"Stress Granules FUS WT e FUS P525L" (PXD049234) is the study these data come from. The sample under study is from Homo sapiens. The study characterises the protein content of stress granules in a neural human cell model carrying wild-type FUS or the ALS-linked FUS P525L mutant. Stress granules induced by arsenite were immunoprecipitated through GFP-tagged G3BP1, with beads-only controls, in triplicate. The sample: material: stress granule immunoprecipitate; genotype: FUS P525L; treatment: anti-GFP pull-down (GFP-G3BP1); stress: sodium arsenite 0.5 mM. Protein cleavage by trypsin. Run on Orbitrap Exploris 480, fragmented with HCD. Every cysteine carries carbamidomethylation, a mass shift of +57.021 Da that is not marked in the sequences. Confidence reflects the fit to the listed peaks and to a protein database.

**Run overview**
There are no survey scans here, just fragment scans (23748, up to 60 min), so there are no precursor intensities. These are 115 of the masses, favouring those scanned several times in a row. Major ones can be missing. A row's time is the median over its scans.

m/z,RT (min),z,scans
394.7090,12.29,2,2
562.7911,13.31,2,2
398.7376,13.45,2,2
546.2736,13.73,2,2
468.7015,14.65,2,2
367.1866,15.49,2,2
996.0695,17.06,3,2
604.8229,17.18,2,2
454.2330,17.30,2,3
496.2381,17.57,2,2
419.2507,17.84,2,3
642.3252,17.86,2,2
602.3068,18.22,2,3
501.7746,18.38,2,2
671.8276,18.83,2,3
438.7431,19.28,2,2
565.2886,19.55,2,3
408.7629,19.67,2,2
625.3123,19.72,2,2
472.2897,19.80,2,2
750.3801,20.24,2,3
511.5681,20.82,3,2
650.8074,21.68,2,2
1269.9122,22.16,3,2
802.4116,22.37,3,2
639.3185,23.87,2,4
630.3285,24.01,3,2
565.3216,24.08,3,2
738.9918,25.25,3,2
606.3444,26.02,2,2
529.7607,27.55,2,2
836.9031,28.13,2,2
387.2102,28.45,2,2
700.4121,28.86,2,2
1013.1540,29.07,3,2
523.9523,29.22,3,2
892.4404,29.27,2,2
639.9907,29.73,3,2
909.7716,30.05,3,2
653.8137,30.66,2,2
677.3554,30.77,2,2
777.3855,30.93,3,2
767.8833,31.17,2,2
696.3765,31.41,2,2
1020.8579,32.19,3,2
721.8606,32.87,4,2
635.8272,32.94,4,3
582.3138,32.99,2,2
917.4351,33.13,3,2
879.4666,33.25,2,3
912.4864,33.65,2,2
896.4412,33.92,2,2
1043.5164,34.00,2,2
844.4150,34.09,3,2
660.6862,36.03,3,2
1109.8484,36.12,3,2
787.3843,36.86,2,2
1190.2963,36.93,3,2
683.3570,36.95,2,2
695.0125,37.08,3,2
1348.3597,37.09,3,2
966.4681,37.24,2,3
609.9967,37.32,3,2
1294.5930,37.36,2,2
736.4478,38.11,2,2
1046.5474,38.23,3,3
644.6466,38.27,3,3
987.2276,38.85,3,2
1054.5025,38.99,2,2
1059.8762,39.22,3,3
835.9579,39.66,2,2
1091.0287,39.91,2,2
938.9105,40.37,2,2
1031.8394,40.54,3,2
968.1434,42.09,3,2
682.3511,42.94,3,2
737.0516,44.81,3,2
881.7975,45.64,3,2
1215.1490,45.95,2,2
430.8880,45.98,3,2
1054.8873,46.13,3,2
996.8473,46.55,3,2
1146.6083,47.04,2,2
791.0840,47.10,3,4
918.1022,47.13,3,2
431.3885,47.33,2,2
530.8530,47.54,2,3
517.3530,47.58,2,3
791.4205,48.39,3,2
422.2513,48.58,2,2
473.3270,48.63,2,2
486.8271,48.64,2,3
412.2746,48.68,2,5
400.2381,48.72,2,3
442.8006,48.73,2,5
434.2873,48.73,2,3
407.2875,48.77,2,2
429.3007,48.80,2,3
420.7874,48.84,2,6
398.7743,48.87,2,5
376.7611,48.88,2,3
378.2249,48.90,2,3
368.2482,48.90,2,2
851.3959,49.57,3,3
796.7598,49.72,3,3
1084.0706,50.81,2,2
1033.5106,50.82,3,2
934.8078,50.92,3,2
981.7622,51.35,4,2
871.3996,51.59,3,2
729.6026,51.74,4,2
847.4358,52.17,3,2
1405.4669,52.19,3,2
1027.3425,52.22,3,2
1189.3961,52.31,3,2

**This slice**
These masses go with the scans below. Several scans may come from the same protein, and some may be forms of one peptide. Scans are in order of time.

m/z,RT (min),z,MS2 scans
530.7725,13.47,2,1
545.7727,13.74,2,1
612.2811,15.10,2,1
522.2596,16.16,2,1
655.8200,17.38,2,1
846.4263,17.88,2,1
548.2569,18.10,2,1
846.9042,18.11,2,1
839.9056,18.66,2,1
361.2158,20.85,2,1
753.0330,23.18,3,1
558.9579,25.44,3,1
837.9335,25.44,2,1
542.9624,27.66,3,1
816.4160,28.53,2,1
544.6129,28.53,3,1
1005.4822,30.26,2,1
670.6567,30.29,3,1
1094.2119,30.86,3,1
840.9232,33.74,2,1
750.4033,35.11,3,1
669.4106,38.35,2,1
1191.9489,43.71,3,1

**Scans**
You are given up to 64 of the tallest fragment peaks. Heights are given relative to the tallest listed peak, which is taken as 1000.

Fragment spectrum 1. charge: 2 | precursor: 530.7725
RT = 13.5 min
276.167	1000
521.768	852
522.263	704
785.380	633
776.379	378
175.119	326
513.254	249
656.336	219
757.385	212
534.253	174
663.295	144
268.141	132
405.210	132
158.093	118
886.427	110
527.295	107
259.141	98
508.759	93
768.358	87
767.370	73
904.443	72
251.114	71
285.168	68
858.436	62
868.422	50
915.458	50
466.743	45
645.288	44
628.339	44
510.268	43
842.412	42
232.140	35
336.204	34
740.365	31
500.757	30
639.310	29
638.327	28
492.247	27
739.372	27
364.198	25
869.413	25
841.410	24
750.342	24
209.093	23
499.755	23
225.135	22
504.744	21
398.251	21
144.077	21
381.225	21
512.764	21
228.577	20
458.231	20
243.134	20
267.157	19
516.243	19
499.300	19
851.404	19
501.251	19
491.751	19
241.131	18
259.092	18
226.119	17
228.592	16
Assignment: QRLEEETR
Certainty: secure
From: Peripherin (PRPH, P41219)
Peak labels:
158.093: y1-NH3+
175.119: y1+
243.134: int. LE
259.092: int. EE
259.141: y2-NH3+
267.157: b2-H2O+
268.141: b2-NH3+
276.167: y2+
285.168: b2+
381.225: b3-NH3+
398.251: b3+
405.210: y3+
458.231: y7-NH3++
466.743: y7++
499.300: a4+
510.268: b4-NH3+
516.243: y4-H2O+
521.768: p-H2O++
522.263: p-NH3++
527.295: b4+
534.253: y4+
628.339: a5+
638.327: b5-H2O+
639.310: b5-NH3+
645.288: y5-H2O+
656.336: b5+
663.295: y5+
757.385: a6+
767.370: b6-H2O+
768.358: b6-NH3+
776.379: y6+
785.380: b6+
858.436: a7+
868.422: b7-H2O+
886.427: b7+
915.458: y7-NH3+

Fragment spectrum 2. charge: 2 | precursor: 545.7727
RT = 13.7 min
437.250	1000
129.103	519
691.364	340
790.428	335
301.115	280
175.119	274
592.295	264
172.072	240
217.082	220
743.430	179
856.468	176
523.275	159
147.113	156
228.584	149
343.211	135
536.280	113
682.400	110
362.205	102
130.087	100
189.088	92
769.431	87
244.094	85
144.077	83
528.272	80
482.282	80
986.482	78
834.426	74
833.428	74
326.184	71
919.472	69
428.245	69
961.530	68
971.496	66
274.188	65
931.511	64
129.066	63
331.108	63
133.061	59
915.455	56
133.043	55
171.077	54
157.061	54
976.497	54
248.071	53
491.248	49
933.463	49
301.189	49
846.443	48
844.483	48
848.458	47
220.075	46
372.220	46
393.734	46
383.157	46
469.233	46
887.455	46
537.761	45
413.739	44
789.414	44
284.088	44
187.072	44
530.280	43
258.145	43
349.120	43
Assignment: NGEVVTESQK
Certainty: secure
From: Peripherin (PRPH, P41219)
Peak labels:
129.103: y1-H2O+
130.087: y1-NH3+
144.077: a2+
147.113: y1+
172.072: b2+
258.145: y2-NH3+
284.088: b3-NH3+
301.115: b3+
362.205: y3+
383.157: b4-NH3+
491.248: y4+
592.295: y5+
691.364: y6+
790.428: y7+
919.472: y8+
976.497: y9+

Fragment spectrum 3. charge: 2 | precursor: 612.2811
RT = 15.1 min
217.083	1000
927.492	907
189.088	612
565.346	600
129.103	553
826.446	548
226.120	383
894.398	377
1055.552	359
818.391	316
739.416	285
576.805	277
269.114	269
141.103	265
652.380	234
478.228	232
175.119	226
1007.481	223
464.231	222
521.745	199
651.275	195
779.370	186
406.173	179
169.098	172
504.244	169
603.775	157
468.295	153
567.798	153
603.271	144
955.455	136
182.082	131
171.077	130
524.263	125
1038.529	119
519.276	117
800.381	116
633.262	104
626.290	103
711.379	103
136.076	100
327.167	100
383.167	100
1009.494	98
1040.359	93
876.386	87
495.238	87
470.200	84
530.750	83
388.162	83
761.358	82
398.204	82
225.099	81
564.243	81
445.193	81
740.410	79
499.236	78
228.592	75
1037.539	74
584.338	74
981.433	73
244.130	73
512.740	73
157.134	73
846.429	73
Assignment: SELDKSSAHSY
Certainty: secure
From: Peripherin (PRPH, P41219)
Peak labels:
136.076: imm. Y
182.082: y1+
189.088: a2+
217.083: b2+
225.099: int. HS
244.130: int. DK
269.114: y2+
383.167: int. SSAH
388.162: y3-H2O+
406.173: y3+
445.193: b4+
478.228: b9++
495.238: y9-H2O++
504.244: y9++
512.740: b10-H2O++
521.745: b10++
564.243: y5+
603.271: p-H2O++
603.775: p-H2O++ 13C
633.262: y6-H2O+
651.275: y6+
761.358: y7-H2O+
779.370: y7+
800.381: b8-H2O+
818.391: b8+
876.386: y8-H2O+
894.398: y8+
955.455: b9+
1007.481: y9+
Likely also present: APQTSSSPPPVR/2 at m/z 612.32, with b2+ 169.098, y1+ 175.119, b4+ 398.204, y4+ 468.295, y5+ 565.346, y6+ 652.380, y7+ 739.416, y8+ 826.446, y9+ 927.492, y10+ 1055.552

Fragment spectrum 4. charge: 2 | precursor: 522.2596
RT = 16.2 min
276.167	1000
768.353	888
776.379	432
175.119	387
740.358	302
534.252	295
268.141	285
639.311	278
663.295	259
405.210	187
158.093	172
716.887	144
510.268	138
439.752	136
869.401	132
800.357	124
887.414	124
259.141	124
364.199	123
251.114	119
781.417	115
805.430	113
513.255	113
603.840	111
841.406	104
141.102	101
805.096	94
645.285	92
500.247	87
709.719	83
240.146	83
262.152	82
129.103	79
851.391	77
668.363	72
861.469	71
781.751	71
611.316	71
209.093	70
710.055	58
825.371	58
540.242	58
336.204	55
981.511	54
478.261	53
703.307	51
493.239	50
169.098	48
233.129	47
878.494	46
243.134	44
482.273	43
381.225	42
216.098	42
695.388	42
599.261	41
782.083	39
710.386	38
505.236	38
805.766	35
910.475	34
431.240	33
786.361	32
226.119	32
Compared with scan 1, the neutral mass is about 17.03 Da lighter. The peaks in common include scan 1's y1+, y2+, y3+, y4+, y5+ and y6+. Shifted by that mass: that scan's b2+ to 268.141, b3+ to 381.225, b4+ to 510.268, b5+ to 639.311, b6+ to 768.353.
Assignment: [-17.0265]-QRLEEETR
Certainty: secure
From: Peripherin (PRPH, P41219)
Peak labels:
158.093: y1-NH3+
175.119: y1+
240.146: a2+
243.134: int. LE
251.114: b2-NH3+
259.141: y2-NH3+
268.141: b2+
276.167: y2+
364.199: b3-NH3+
381.225: b3+
405.210: y3+
482.273: a4+
493.239: b4-NH3+
510.268: b4+
513.255: p-H2O++
534.252: y4+
611.316: a5+
639.311: b5+
645.285: y5-H2O+
663.295: y5+
740.358: a6+
768.353: b6+
776.379: y6+
841.406: a7+
851.391: b7-H2O+
869.401: b7+

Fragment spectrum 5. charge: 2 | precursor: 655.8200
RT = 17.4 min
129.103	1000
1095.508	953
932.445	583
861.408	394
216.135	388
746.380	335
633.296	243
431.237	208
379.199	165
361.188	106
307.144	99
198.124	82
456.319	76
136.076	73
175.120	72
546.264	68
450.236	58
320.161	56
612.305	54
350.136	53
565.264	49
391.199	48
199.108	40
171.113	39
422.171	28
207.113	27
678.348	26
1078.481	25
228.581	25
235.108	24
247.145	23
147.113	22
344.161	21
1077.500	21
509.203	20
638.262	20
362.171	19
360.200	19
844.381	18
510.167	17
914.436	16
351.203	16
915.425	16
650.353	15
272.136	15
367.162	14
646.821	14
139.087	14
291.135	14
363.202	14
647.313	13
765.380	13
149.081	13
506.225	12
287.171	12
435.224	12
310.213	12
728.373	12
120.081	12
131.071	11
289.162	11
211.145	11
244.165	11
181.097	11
Assignment: SKYADLSDAANR
Certainty: secure
From: Peripherin (PRPH, P41219)
Peak labels:
136.076: imm. Y
175.120: y1+
198.124: b2-H2O+
199.108: b2-NH3+
207.113: int. YA-CO
216.135: b2+
235.108: int. YA
272.136: y2-NH3+
289.162: y2+
350.136: int. YAD
351.203: a3+
360.200: y3+
361.188: b3-H2O+
362.171: b3-NH3+
363.202: int. KYA
379.199: b3+
431.237: y4+
450.236: b4+
546.264: y5+
565.264: b5+
612.305: y11++
633.296: y6+
646.821: p-H2O++
647.313: p-NH3++
650.353: a6+
678.348: b6+
728.373: y7-H2O+
746.380: y7+
765.380: b7+
844.381: y8-NH3+
861.408: y8+
914.436: y9-H2O+
915.425: y9-NH3+
932.445: y9+
1077.500: y10-H2O+
1078.481: y10-NH3+
1095.508: y10+

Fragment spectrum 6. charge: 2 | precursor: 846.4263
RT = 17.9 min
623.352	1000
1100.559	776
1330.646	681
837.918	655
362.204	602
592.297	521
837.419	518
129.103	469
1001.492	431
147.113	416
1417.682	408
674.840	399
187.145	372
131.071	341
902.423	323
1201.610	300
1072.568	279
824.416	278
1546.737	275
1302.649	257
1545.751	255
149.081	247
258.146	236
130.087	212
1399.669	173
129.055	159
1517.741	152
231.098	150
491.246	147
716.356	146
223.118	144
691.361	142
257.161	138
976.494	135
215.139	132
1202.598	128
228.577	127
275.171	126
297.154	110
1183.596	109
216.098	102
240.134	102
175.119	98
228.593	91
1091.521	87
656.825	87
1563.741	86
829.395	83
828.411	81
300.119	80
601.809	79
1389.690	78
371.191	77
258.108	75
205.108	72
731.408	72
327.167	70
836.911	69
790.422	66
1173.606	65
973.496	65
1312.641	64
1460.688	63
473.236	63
Relative to scan 2, the neutral mass is about 601.31 Da heavier. The peaks in common include that scan's y1+, y3+, y4+, y5+, y6+ and y9+. Moved by the same mass: that scan's b3+ to 902.423 (b8+ here).
Assignment: TIETRN[+0.9840]GEVVTESQK
Certainty: secure
From: Peripherin (PRPH, P41219)
Peak labels:
129.103: y1-H2O+
130.087: y1-NH3+
147.113: y1+
187.145: a2+
215.139: b2+
216.098: int. SQ
231.098: int. ET
257.161: y2-H2O+
258.146: y2-NH3+
275.171: y2+
362.204: y3+
473.236: y4-H2O+
491.246: y4+
592.297: y5+
656.825: b12-H2O++
674.840: y12++
691.361: y6+
716.356: b6+
837.419: p-H2O++
837.918: p-NH3++
902.423: b8+
973.496: a9+
976.494: y9+
1001.492: b9+
1072.568: a10+
1091.521: y10+
1100.559: b10+
1173.606: a11+
1183.596: b11-H2O+
1201.610: b11+
1302.649: a12+
1312.641: b12-H2O+
1330.646: b12+
1389.690: a13+
1399.669: b13-H2O+
1417.682: b13+
1460.688: y13-NH3+
1517.741: a14+
1545.751: b14+

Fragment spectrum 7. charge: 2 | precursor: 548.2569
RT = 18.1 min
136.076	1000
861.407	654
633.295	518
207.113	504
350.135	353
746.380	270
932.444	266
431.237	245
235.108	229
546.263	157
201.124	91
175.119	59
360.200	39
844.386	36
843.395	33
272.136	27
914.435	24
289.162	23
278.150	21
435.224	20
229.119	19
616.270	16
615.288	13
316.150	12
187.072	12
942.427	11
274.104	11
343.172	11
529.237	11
Against scan 5, the neutral mass is about 215.13 Da lighter. The peaks in common include that scan's y2+, y3+, y4+, y5+, y6+, y7+, y8+ and y9+. Shifted by that mass: scan 5's b4+ to 235.108 (b2+ here), b5+ to 350.135 (b3+ here).
Assignment: YADLSDAANR
Certainty: secure
From: Peripherin (PRPH, P41219)
Peak labels:
136.076: imm. Y
175.119: y1+
187.072: int. AD
201.124: int. LS
207.113: a2+
229.119: int. DL
235.108: b2+
272.136: y2-NH3+
274.104: int. SDA
289.162: y2+
316.150: int. DLS
343.172: y3-NH3+
350.135: b3+
360.200: y3+
431.237: y4+
529.237: y5-NH3+
546.263: y5+
615.288: y6-H2O+
616.270: y6-NH3+
633.295: y6+
746.380: y7+
843.395: y8-H2O+
844.386: y8-NH3+
861.407: y8+
914.435: y9-H2O+
932.444: y9+

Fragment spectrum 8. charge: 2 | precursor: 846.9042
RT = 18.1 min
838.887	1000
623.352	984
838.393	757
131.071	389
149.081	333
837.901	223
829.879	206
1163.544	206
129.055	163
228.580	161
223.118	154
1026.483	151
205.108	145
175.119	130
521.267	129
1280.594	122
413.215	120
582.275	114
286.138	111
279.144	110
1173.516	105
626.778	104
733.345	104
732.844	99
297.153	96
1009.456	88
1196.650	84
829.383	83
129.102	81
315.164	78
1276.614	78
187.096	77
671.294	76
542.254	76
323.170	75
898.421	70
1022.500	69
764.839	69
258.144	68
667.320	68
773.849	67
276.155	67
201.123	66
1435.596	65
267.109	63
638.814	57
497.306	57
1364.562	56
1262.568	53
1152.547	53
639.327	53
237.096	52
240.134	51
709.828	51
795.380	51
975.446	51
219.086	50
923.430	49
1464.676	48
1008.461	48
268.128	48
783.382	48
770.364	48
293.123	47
Assignment: EVGMLHQQVEEHEK
Certainty: secure
From: Centrosomal protein of 63 kDa (CEP63, Q96MT8)
Peak labels:
129.102: y1-H2O+
201.123: a2+
258.144: a3+
268.128: b3-H2O+
276.155: y2+
286.138: b3+
413.215: y3+
542.254: y4+
582.275: y9++
638.814: y10++
639.327: a6+
667.320: b6+
671.294: y5+
732.844: y12++
733.345: y12++ 13C
764.839: b13-H2O++
770.364: y6+
773.849: b13++
795.380: b7+
837.901: p-H2O++
838.393: p-NH3++
838.887: p-NH3++ 13C
898.421: y7+
923.430: b8+
1008.461: y8-H2O+
1009.456: y8-NH3+
1022.500: b9+
1026.483: y8+
1163.544: y9+
1262.568: b11-H2O+
1276.614: y10+
1280.594: b11+
1464.676: y12+

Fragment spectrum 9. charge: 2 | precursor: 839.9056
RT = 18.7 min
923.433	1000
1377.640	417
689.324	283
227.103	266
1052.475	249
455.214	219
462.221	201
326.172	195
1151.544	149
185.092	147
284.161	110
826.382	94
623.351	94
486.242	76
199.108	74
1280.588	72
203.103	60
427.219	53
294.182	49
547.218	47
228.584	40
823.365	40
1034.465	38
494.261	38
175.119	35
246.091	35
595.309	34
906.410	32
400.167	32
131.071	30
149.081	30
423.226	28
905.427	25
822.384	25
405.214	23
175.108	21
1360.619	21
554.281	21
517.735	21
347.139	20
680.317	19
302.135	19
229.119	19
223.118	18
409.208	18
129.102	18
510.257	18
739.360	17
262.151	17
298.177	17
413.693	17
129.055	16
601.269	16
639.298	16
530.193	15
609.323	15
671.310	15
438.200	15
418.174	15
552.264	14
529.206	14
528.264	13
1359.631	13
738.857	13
Assignment: TTVPEVEPPQDSHSR
Certainty: secure
From: Peripherin (PRPH, P41219)
Peak labels:
175.108: a2+
175.119: y1+
185.092: b2-H2O+
199.108: int. PE-CO
203.103: b2+
227.103: int. PE
229.119: int. EV
262.151: y2+
284.161: b3-H2O+
298.177: int. TVP
326.172: int. VPE
413.693: y7++
423.226: int. VEPP
427.219: int. TVPE
438.200: int. PPQD
455.214: int. PEVE
462.221: y8++
486.242: y4+
510.257: b5-H2O+
517.735: y9-H2O++
528.264: b5+
552.264: int. PEVEP
601.269: y5+
609.323: b6-H2O+
680.317: y12-H2O++
689.324: y12++
738.857: y13++
739.360: y13++ 13C
826.382: y7+
905.427: y8-H2O+
906.410: y8-NH3+
923.433: y8+
1034.465: y9-H2O+
1052.475: y9+
1151.544: y10+
1359.631: y12-H2O+
1360.619: y12-NH3+
1377.640: y12+

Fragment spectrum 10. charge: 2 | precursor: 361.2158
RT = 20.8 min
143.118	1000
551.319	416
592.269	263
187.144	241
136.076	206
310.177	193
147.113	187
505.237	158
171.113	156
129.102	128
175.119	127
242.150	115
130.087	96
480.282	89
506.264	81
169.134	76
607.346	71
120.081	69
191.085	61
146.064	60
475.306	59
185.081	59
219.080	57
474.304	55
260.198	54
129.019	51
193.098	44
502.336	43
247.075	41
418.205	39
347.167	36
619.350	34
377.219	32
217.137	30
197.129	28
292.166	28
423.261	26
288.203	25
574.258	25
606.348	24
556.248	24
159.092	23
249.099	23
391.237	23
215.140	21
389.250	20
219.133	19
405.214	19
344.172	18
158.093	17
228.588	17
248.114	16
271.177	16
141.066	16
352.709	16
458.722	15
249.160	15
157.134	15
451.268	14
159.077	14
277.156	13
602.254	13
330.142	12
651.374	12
Assignment: GIAGLYK
Certainty: secure
From: Mitochondrial glutamate carrier 1 (SLC25A22, Q9H936)
Peak labels:
129.102: y1-H2O+
130.087: y1-NH3+
136.076: imm. Y
143.118: a2+
147.113: y1+
171.113: b2+
242.150: b3+
249.160: int. LY-CO
277.156: int. LY
292.166: y2-H2O+
310.177: y2+
405.214: int. AGLY
423.261: y3+
480.282: y4+
551.319: y5+

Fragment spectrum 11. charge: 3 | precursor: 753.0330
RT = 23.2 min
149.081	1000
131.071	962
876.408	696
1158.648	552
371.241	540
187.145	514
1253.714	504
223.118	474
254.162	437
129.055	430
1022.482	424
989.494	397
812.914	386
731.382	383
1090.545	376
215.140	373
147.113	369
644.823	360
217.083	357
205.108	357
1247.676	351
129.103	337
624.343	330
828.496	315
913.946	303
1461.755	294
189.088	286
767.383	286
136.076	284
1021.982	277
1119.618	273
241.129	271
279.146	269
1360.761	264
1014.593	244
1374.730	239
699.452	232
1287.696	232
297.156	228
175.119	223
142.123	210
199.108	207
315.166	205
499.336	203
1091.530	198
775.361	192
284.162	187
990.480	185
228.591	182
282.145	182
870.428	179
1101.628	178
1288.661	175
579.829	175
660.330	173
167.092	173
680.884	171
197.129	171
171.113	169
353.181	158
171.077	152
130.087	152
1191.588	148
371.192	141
Assignment: LTSESDYSSEGSSVESLKPVR
Certainty: secure
From: Ankyrin repeat domain-containing protein 11 (ANKRD11, Q6UB99)
Peak labels:
136.076: imm. Y
175.119: y1+
187.145: a2+
197.129: b2-H2O+
215.140: b2+
284.162: b3-H2O+
371.241: y3+
499.336: y4+
579.829: y11++
699.452: y6+
731.382: y14++
812.914: y15++
828.496: y7+
870.428: y16++
913.946: y17++
1014.593: y9+
1021.982: y19++
1022.482: y19++ 13C
1101.628: y10+
1158.648: y11+
1287.696: y12+
1374.730: y13+
1461.755: y14+

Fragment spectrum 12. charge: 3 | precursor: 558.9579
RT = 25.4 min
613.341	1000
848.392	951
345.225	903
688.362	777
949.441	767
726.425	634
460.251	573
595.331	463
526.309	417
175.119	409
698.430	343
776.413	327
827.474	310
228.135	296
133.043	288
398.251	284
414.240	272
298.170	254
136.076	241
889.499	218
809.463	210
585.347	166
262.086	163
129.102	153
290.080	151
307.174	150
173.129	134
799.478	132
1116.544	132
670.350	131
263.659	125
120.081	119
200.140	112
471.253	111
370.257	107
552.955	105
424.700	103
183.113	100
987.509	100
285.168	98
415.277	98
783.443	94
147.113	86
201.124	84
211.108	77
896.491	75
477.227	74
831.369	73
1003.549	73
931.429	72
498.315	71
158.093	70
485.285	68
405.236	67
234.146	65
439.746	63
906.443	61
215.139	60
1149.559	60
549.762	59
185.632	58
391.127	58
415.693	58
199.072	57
Assignment: RQIQSLTCEVDGLR
Certainty: secure
From: Peripherin (PRPH, P41219)
Peak labels:
133.043: imm. C(cam)
158.093: y1-NH3+
173.129: int. SL-CO
175.119: y1+
183.113: int. SL-H2O
201.124: int. SL
215.139: int. LT
262.086: int. TC
263.659: b4++
285.168: b2+
290.080: int. CE
298.170: b5-H2O++
307.174: b5++
345.225: y3+
370.257: a3+
391.127: int. TCE
398.251: b3+
405.236: b7-H2O++
414.240: b7++
415.693: y7-H2O++
424.700: y7++
460.251: y4+
498.315: a4+
526.309: b4+
552.955: p-H2O+++
585.347: a5+
595.331: b5-H2O+
613.341: b5+
670.350: y6-H2O+
688.362: y6+
698.430: a6+
726.425: b6+
799.478: a7+
809.463: b7-H2O+
827.474: b7+
831.369: y7-NH3+
848.392: y7+
931.429: y8-H2O+
949.441: y8+
987.509: b8+
1116.544: b9+
1149.559: y10+

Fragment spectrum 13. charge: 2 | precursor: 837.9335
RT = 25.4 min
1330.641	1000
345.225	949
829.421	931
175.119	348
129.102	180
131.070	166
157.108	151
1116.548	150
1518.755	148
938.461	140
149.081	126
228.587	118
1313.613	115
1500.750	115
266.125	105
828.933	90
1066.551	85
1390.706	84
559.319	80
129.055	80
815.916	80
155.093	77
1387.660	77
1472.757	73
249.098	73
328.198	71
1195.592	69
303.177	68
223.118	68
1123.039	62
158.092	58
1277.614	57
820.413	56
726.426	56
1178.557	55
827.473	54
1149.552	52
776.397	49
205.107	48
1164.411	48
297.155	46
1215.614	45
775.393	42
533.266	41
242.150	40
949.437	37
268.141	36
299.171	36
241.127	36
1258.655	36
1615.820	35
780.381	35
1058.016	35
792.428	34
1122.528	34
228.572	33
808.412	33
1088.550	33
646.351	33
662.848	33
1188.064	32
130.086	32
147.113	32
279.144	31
Same neutral mass as scan 12, at another charge and at about the same time. Recurring here: that scan's b6+, b7+, b9+, y1+, y3+, y8+ and y10+.
Assignment: RQIQSLTCEVDGLR
Certainty: secure
From: Peripherin (PRPH, P41219)
Peak labels:
157.108: y1-H2O+
158.092: y1-NH3+
175.119: y1+
242.150: int. QI
268.141: b2-NH3+
328.198: y3-NH3+
345.225: y3+
559.319: y5+
726.426: b6+
827.473: b7+
828.933: p-H2O++
829.421: p-NH3++
949.437: y8+
1088.550: a9+
1116.548: b9+
1149.552: y10+
1215.614: b10+
1277.614: y11+
1313.613: b11-NH3+
1330.641: b11+
1387.660: b12+
1390.706: y12+
1472.757: a13+
1500.750: b13+
1518.755: y13+

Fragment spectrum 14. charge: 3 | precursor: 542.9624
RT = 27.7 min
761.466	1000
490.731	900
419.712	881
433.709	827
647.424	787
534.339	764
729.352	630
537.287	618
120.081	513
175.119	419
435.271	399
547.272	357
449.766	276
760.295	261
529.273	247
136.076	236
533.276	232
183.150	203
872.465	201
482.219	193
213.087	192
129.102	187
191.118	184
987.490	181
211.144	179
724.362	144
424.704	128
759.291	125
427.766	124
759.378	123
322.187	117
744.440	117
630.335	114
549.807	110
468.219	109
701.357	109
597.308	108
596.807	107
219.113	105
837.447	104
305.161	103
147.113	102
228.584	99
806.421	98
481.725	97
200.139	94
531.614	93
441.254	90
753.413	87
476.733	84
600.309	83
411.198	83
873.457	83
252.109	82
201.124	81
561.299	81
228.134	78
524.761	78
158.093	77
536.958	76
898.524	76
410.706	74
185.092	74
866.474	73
Assignment: KREDAEHNLVLFR
Certainty: secure
From: Peripherin (PRPH, P41219)
Peak labels:
120.081: imm. F
158.093: y1-NH3+
175.119: y1+
200.139: int. NL-CO
228.134: int. NL
252.109: int. HN
305.161: y2-NH3+
322.187: y2+
424.704: b7-H2O++
433.709: b7++
435.271: y3+
441.254: y7-NH3++
449.766: y7++
481.725: b8-H2O++
482.219: b8-NH3++
490.731: b8++
529.273: b4+
534.339: y4+
536.958: p-H2O+++
537.287: p-NH3+++
547.272: b9++
549.807: y9++
596.807: b10++
597.308: b10++ 13C
600.309: b5+
647.424: y5+
701.357: a6+
729.352: b6+
744.440: y6-NH3+
761.466: y6+
898.524: y7+

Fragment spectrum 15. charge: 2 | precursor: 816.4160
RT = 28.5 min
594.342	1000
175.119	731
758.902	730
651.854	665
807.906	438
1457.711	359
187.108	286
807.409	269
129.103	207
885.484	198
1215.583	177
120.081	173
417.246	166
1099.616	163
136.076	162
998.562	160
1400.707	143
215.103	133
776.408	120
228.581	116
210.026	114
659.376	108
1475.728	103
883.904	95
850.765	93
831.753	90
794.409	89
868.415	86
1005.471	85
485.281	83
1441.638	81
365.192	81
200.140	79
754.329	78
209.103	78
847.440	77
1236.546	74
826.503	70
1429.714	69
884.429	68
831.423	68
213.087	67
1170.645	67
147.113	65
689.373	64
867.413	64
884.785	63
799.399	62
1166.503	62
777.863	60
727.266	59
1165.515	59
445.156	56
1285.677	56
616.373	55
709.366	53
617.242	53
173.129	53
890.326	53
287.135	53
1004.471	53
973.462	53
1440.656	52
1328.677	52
Assignment: DVDDATLSRLELER
Certainty: secure
From: Peripherin (PRPH, P41219)
Peak labels:
175.119: y1+
187.108: a2+
215.103: b2+
287.135: y2-NH3+
417.246: y3+
445.156: b4+
594.342: y10++
617.242: b6+
651.854: y11++
659.376: y5+
709.366: y12++
758.902: y13++
807.409: p-H2O++
807.906: p-NH3++
885.484: y7-NH3+
973.462: b9+
998.562: y8-NH3+
1099.616: y9-NH3+
1170.645: y10-NH3+
1215.583: b11+
1285.677: y11-NH3+
1328.677: b12+
1400.707: y12-NH3+
1429.714: a13+
1457.711: b13+

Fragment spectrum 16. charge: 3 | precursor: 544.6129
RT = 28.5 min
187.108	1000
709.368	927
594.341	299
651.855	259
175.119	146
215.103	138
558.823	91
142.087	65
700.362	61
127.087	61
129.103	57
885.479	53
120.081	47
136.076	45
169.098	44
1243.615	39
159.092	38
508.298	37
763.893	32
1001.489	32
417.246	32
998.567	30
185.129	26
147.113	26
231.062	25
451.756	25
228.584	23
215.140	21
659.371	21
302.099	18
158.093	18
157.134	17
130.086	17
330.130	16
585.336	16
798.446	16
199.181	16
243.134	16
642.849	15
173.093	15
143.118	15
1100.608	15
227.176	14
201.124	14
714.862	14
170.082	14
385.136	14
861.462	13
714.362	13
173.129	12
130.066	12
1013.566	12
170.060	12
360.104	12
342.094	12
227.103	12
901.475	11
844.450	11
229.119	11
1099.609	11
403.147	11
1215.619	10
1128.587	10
The same neutral mass as scan 15, at another charge and at about the same time. Recurring here: scan 15's b2+, y1+, y3+, y5+, y10++, y11++ and y12++.
Assignment: DVDDATLSRLELER
Certainty: secure
From: Peripherin (PRPH, P41219)
Peak labels:
158.093: y1-NH3+
173.093: int. AT
173.129: int. LS-CO
175.119: y1+
187.108: a2+
201.124: int. LS
215.103: b2+
215.140: int. TL
231.062: int. DD
243.134: int. LE
302.099: int. DDA
330.130: b3+
403.147: int. DDAT
417.246: y3+
451.756: y7++
508.298: y8++
558.823: y9++
585.336: y10-H2O++
594.341: y10++
642.849: y11-H2O++
651.855: y11++
659.371: y5+
700.362: y12-H2O++
709.368: y12++
798.446: y6-NH3+
885.479: y7-NH3+
998.567: y8-NH3+
1099.609: y9-NH3+
1100.608: y9-NH3+ 13C

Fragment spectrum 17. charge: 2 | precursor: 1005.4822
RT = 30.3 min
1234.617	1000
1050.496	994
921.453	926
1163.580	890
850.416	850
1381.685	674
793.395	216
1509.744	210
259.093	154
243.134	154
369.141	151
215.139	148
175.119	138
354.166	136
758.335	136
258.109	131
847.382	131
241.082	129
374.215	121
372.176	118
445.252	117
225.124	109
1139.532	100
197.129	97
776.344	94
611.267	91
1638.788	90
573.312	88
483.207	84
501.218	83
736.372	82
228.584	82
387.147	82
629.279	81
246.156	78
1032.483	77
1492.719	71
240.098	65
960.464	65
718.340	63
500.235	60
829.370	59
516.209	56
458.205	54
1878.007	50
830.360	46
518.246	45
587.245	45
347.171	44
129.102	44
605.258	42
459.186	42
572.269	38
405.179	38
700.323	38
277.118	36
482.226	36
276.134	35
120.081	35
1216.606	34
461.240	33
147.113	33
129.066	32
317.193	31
Assignment: ELEEQFALEAGGYQAGAAR
Certainty: secure
From: Peripherin (PRPH, P41219)
Peak labels:
120.081: imm. F
129.066: int. AG
175.119: y1+
215.139: a2+
225.124: b2-H2O+
240.098: int. EQ-H2O
241.082: int. EE-H2O
243.134: b2+
246.156: y2+
258.109: int. EQ
259.093: int. EE
276.134: int. QF
317.193: y3+
347.171: int. QFA
354.166: b3-H2O+
372.176: b3+
374.215: y4+
405.179: int. EQF
445.252: y5+
461.240: int. FALE
483.207: b4-H2O+
500.235: int. LEEQ
501.218: b4+
573.312: y6+
611.267: b5-H2O+
629.279: b5+
736.372: y7+
758.335: b6-H2O+
776.344: b6+
793.395: y8+
829.370: b7-H2O+
830.360: b7-NH3+
847.382: b7+
850.416: y9+
921.453: y10+
960.464: b8+
1032.483: y11-H2O+
1050.496: y11+
1163.580: y12+
1216.606: y13-H2O+
1234.617: y13+
1381.685: y14+
1492.719: y15-NH3+
1509.744: y15+
1638.788: y16+

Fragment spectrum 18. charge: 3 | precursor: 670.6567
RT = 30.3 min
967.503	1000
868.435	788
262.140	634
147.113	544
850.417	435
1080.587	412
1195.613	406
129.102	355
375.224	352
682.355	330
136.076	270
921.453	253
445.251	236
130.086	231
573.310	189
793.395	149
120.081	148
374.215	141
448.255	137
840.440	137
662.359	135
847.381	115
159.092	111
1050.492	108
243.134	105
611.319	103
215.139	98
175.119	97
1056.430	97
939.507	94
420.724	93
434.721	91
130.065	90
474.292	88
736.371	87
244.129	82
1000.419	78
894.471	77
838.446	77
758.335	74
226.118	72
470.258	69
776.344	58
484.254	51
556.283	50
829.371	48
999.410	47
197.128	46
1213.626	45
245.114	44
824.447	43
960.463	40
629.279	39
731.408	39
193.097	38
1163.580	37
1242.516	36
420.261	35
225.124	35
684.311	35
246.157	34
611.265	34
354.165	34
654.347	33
Same neutral mass as scan 17, in a different charge state and at about the same time. Recurring here: scan 17's y5+, y6+, y7+, y8+, y9+, y10+, y11+ and y12+.
Assignment: ELEEQFALEAGGYQAGAAR
Certainty: secure
From: Peripherin (PRPH, P41219)
Peak labels:
120.081: imm. F
136.076: imm. Y
175.119: y1+
215.139: a2+
225.124: b2-H2O+
243.134: b2+
246.157: y2+
354.165: b3-H2O+
374.215: y4+
445.251: y5+
556.283: y6-NH3+
573.310: y6+
611.265: b5-H2O+
629.279: b5+
736.371: y7+
758.335: b6-H2O+
776.344: b6+
793.395: y8+
829.371: b7-H2O+
847.381: b7+
850.417: y9+
921.453: y10+
960.463: b8+
1050.492: y11+
1163.580: y12+

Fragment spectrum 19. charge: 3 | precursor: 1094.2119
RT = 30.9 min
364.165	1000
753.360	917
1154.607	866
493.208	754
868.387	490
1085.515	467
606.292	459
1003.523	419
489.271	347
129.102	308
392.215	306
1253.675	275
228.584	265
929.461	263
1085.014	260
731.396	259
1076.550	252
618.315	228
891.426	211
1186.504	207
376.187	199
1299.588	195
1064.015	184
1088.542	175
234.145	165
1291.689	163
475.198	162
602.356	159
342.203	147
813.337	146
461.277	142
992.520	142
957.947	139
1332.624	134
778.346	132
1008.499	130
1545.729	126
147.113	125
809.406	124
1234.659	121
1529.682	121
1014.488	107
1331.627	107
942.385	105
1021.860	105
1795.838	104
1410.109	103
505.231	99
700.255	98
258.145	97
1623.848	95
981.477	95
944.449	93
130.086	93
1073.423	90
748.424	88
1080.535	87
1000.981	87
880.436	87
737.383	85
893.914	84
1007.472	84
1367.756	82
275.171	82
Assignment: MSSPCHIEMILTEKEQIVPKPEEEVAQK
Certainty: secure
From: Large ribosomal subunit protein uL22 (RPL17, P18621)
Peak labels:
129.102: y1-H2O+
130.086: y1-NH3+
147.113: y1+
258.145: y2-NH3+
275.171: y2+
700.255: b6+
813.337: b7+
893.914: b15++
929.461: y8+
942.385: b8+
957.947: b16++
992.520: y25+++
1014.488: b17++
1064.015: b18++
1073.423: b9+
1088.542: p-NH3+++
1154.607: y10+
1186.504: b10+
1234.659: y21++
1253.675: y11+
1299.588: b11+
1529.682: b13+
1623.848: y14+

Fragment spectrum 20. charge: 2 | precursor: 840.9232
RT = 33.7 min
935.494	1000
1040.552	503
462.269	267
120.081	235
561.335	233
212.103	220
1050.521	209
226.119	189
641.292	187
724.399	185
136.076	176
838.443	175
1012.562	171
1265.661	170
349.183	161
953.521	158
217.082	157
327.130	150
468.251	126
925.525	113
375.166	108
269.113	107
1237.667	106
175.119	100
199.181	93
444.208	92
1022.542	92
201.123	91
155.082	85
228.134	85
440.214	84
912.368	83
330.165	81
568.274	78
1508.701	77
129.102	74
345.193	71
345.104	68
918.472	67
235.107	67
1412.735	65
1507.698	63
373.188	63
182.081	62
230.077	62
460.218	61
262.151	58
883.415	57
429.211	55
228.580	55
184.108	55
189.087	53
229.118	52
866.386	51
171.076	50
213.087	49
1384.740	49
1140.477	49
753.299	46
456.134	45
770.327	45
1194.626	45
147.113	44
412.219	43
Assignment: RTFGPPPSLSPGAFSY
Certainty: probable
From: Peripherin (PRPH, P41219)
Peak labels:
120.081: imm. F
136.076: imm. Y
182.081: y1+
226.119: int. PGA
269.113: y2+
373.188: int. PGAF
460.218: int. PGAFS
641.292: y6+
925.525: a9+
953.521: b9+
1012.562: a10+
1022.542: b10-H2O+
1040.552: b10+
1194.626: b12+
1237.667: a13+
1265.661: b13+
1384.740: a14+
1412.735: b14+

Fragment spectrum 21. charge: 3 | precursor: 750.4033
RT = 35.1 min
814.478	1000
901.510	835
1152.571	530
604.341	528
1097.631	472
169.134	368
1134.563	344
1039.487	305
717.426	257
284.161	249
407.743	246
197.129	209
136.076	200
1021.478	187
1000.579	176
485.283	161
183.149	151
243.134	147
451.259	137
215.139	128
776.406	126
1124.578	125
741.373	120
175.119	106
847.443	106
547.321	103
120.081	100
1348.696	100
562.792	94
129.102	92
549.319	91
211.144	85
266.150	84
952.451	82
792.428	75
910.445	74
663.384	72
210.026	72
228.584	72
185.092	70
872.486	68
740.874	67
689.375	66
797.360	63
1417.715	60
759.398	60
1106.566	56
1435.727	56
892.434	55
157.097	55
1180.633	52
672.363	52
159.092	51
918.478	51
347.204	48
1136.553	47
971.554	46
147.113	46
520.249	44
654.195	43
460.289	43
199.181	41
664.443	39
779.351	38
Assignment: LELGLHECSLPVSPLGSIATR
Certainty: secure
From: a variant or close relative of Centrosomal protein of 63 kDa (CEP63, Q96MT8)
Peak labels:
157.097: int. SP-CO
169.134: int. PV-CO
175.119: y1+
183.149: int. LP-CO
185.092: int. SP
197.129: int. PV
211.144: int. LP
215.139: a2+
243.134: b2+
266.150: int. PVS-H2O
284.161: int. PVS
347.204: y3+
407.743: y8++
451.259: y9++
460.289: y4+
520.249: b9++
547.321: y5+
549.319: y11++
604.341: y6+
663.384: b6+
717.426: y7+
792.428: b7+
814.478: y8+
901.510: y9+
952.451: b8+
1000.579: y10+
1021.478: b9-H2O+
1039.487: b9+
1097.631: y11+
1124.578: a10+
1134.563: b10-H2O+
1152.571: b10+
1348.696: b12+
1417.715: b13-H2O+
1435.727: b13+

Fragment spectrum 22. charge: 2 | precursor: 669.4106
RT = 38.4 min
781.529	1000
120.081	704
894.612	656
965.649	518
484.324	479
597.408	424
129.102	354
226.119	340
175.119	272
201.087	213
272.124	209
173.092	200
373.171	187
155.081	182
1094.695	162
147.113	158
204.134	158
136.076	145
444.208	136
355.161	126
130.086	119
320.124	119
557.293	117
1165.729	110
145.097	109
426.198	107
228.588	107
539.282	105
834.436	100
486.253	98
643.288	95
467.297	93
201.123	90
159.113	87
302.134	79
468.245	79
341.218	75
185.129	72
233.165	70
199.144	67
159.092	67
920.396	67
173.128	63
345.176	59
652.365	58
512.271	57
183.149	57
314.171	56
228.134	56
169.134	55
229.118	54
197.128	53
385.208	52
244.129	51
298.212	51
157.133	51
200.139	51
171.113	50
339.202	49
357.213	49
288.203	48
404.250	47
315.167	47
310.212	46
Assignment: ATAEALLALPVLR
Certainty: secure
From: Membrane-associated tyrosine- and threonine-specific cdc2-inhibitory kinase (PKMYT1, Q99640)
Peak labels:
145.097: a2+
155.081: b2-H2O+
157.133: int. AL-CO
169.134: int. PV-CO
173.092: b2+
175.119: y1+
185.129: int. AL
197.128: int. PV
201.087: int. AE
226.119: b3-H2O+
244.129: b3+
272.124: int. AEA
288.203: y2+
298.212: int. ALL
302.134: int. TAE
310.212: int. LPV
314.171: int. EAL
345.176: a4+
355.161: b4-H2O+
373.171: b4+
385.208: int. AEAL
426.198: b5-H2O+
444.208: b5+
467.297: y4-NH3+
484.324: y4+
539.282: b6-H2O+
557.293: b6+
597.408: y5+
652.365: b7-H2O+
781.529: y7+
894.612: y8+
965.649: y9+
1094.695: y10+
1165.729: y11+

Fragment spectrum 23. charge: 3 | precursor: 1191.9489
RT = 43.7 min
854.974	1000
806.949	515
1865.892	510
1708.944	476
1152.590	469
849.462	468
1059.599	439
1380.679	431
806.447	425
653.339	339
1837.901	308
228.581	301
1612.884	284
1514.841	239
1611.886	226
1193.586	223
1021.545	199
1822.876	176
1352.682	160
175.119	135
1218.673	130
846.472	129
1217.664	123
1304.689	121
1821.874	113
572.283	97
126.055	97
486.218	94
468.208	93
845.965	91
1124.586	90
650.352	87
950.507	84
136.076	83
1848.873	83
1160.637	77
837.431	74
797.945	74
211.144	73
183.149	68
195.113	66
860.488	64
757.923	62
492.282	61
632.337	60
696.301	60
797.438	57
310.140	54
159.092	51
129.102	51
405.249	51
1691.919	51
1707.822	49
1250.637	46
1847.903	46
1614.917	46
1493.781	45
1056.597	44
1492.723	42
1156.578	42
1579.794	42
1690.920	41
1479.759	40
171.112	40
Assignment: [+42.0106]-MLERPPALAMPMPTEGTPPPLSGTPIPVPAYFR
Certainty: secure
From: Membrane-associated tyrosine- and threonine-specific cdc2-inhibitory kinase (PKMYT1, Q99640)
Peak labels:
136.076: imm. Y
175.119: y1+
183.149: int. PL-CO
195.113: int. PP
211.144: int. PL
405.249: int. PPPL
486.218: int. PTEGT
492.282: int. PPPLS
572.283: b4+
653.339: y5+
757.923: y14++
797.438: y15-H2O++
797.945: y15-NH3++
806.447: y15++
806.949: y15++ 13C
837.431: b7+
845.965: y16-H2O++
846.472: y16-NH3++
849.462: y7+
854.974: y16++
950.507: b8+
1021.545: b9+
1059.599: y9+
1124.586: a10+
1152.590: b10+
1160.637: y10+
1217.664: y11+
1218.673: y11+ 13C
1304.689: y12+
1352.682: a12+
1380.679: b12+
1514.841: y14+
1611.886: y15+
1612.884: y15+ 13C
1690.920: y16-H2O+
1691.919: y16-NH3+
1707.822: b15+
1708.944: y16+
1837.901: a17+
1847.903: b17-H2O+
1848.873: b17-NH3+
1865.892: b17+

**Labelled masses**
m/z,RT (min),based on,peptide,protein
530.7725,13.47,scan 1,QRLEEETR,PRPH
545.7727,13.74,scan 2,NGEVVTESQK,PRPH
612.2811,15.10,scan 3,SELDKSSAHSY,PRPH
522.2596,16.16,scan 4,[-17.0265]-QRLEEETR,PRPH
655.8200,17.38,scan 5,SKYADLSDAANR,PRPH
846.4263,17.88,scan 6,TIETRN[+0.9840]GEVVTESQK,PRPH
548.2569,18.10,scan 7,YADLSDAANR,PRPH
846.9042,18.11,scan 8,EVGMLHQQVEEHEK,CEP63
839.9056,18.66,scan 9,TTVPEVEPPQDSHSR,PRPH
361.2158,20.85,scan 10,GIAGLYK,SLC25A22
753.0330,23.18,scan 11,LTSESDYSSEGSSVESLKPVR,ANKRD11
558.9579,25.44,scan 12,RQIQSLTCEVDGLR,PRPH
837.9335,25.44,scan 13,RQIQSLTCEVDGLR,PRPH
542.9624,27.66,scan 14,KREDAEHNLVLFR,PRPH
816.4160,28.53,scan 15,DVDDATLSRLELER,PRPH
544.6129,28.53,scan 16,DVDDATLSRLELER,PRPH
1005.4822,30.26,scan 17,ELEEQFALEAGGYQAGAAR,PRPH
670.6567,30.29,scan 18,ELEEQFALEAGGYQAGAAR,PRPH
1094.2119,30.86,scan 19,MSSPCHIEMILTEKEQIVPKPEEEVAQK,RPL17
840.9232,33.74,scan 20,RTFGPPPSLSPGAFSY,PRPH
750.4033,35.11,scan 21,LELGLHECSLPVSPLGSIATR,a variant or close relative of CEP63
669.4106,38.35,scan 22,ATAEALLALPVLR,PKMYT1
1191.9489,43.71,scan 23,[+42.0106]-MLERPPALAMPMPTEGTPPPLSGTPIPVPAYFR,PKMYT1

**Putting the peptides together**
- Scans 1, 2, 3, 4, 5, 6, 7, 9, 12, 13, 14, 15, 16, 17, 18 and 20: 12 peptides of Peripherin (PRPH, P41219). These scans cover residues 19-34, 181-201, 203-216, 289-300, 317-330, 342-360, 421-435, 442-456 and 460-470 of its 470 residues.
- Scans 8 and 21: 2 peptides of Centrosomal protein of 63 kDa (CEP63, Q96MT8) or of its close relatives.
- Scans 22 and 23: 2 peptides of Membrane-associated tyrosine- and threonine-specific cdc2-inhibitory kinase (PKMYT1, Q99640). These scans cover residues 1-33 and 348-360 of its 499 residues.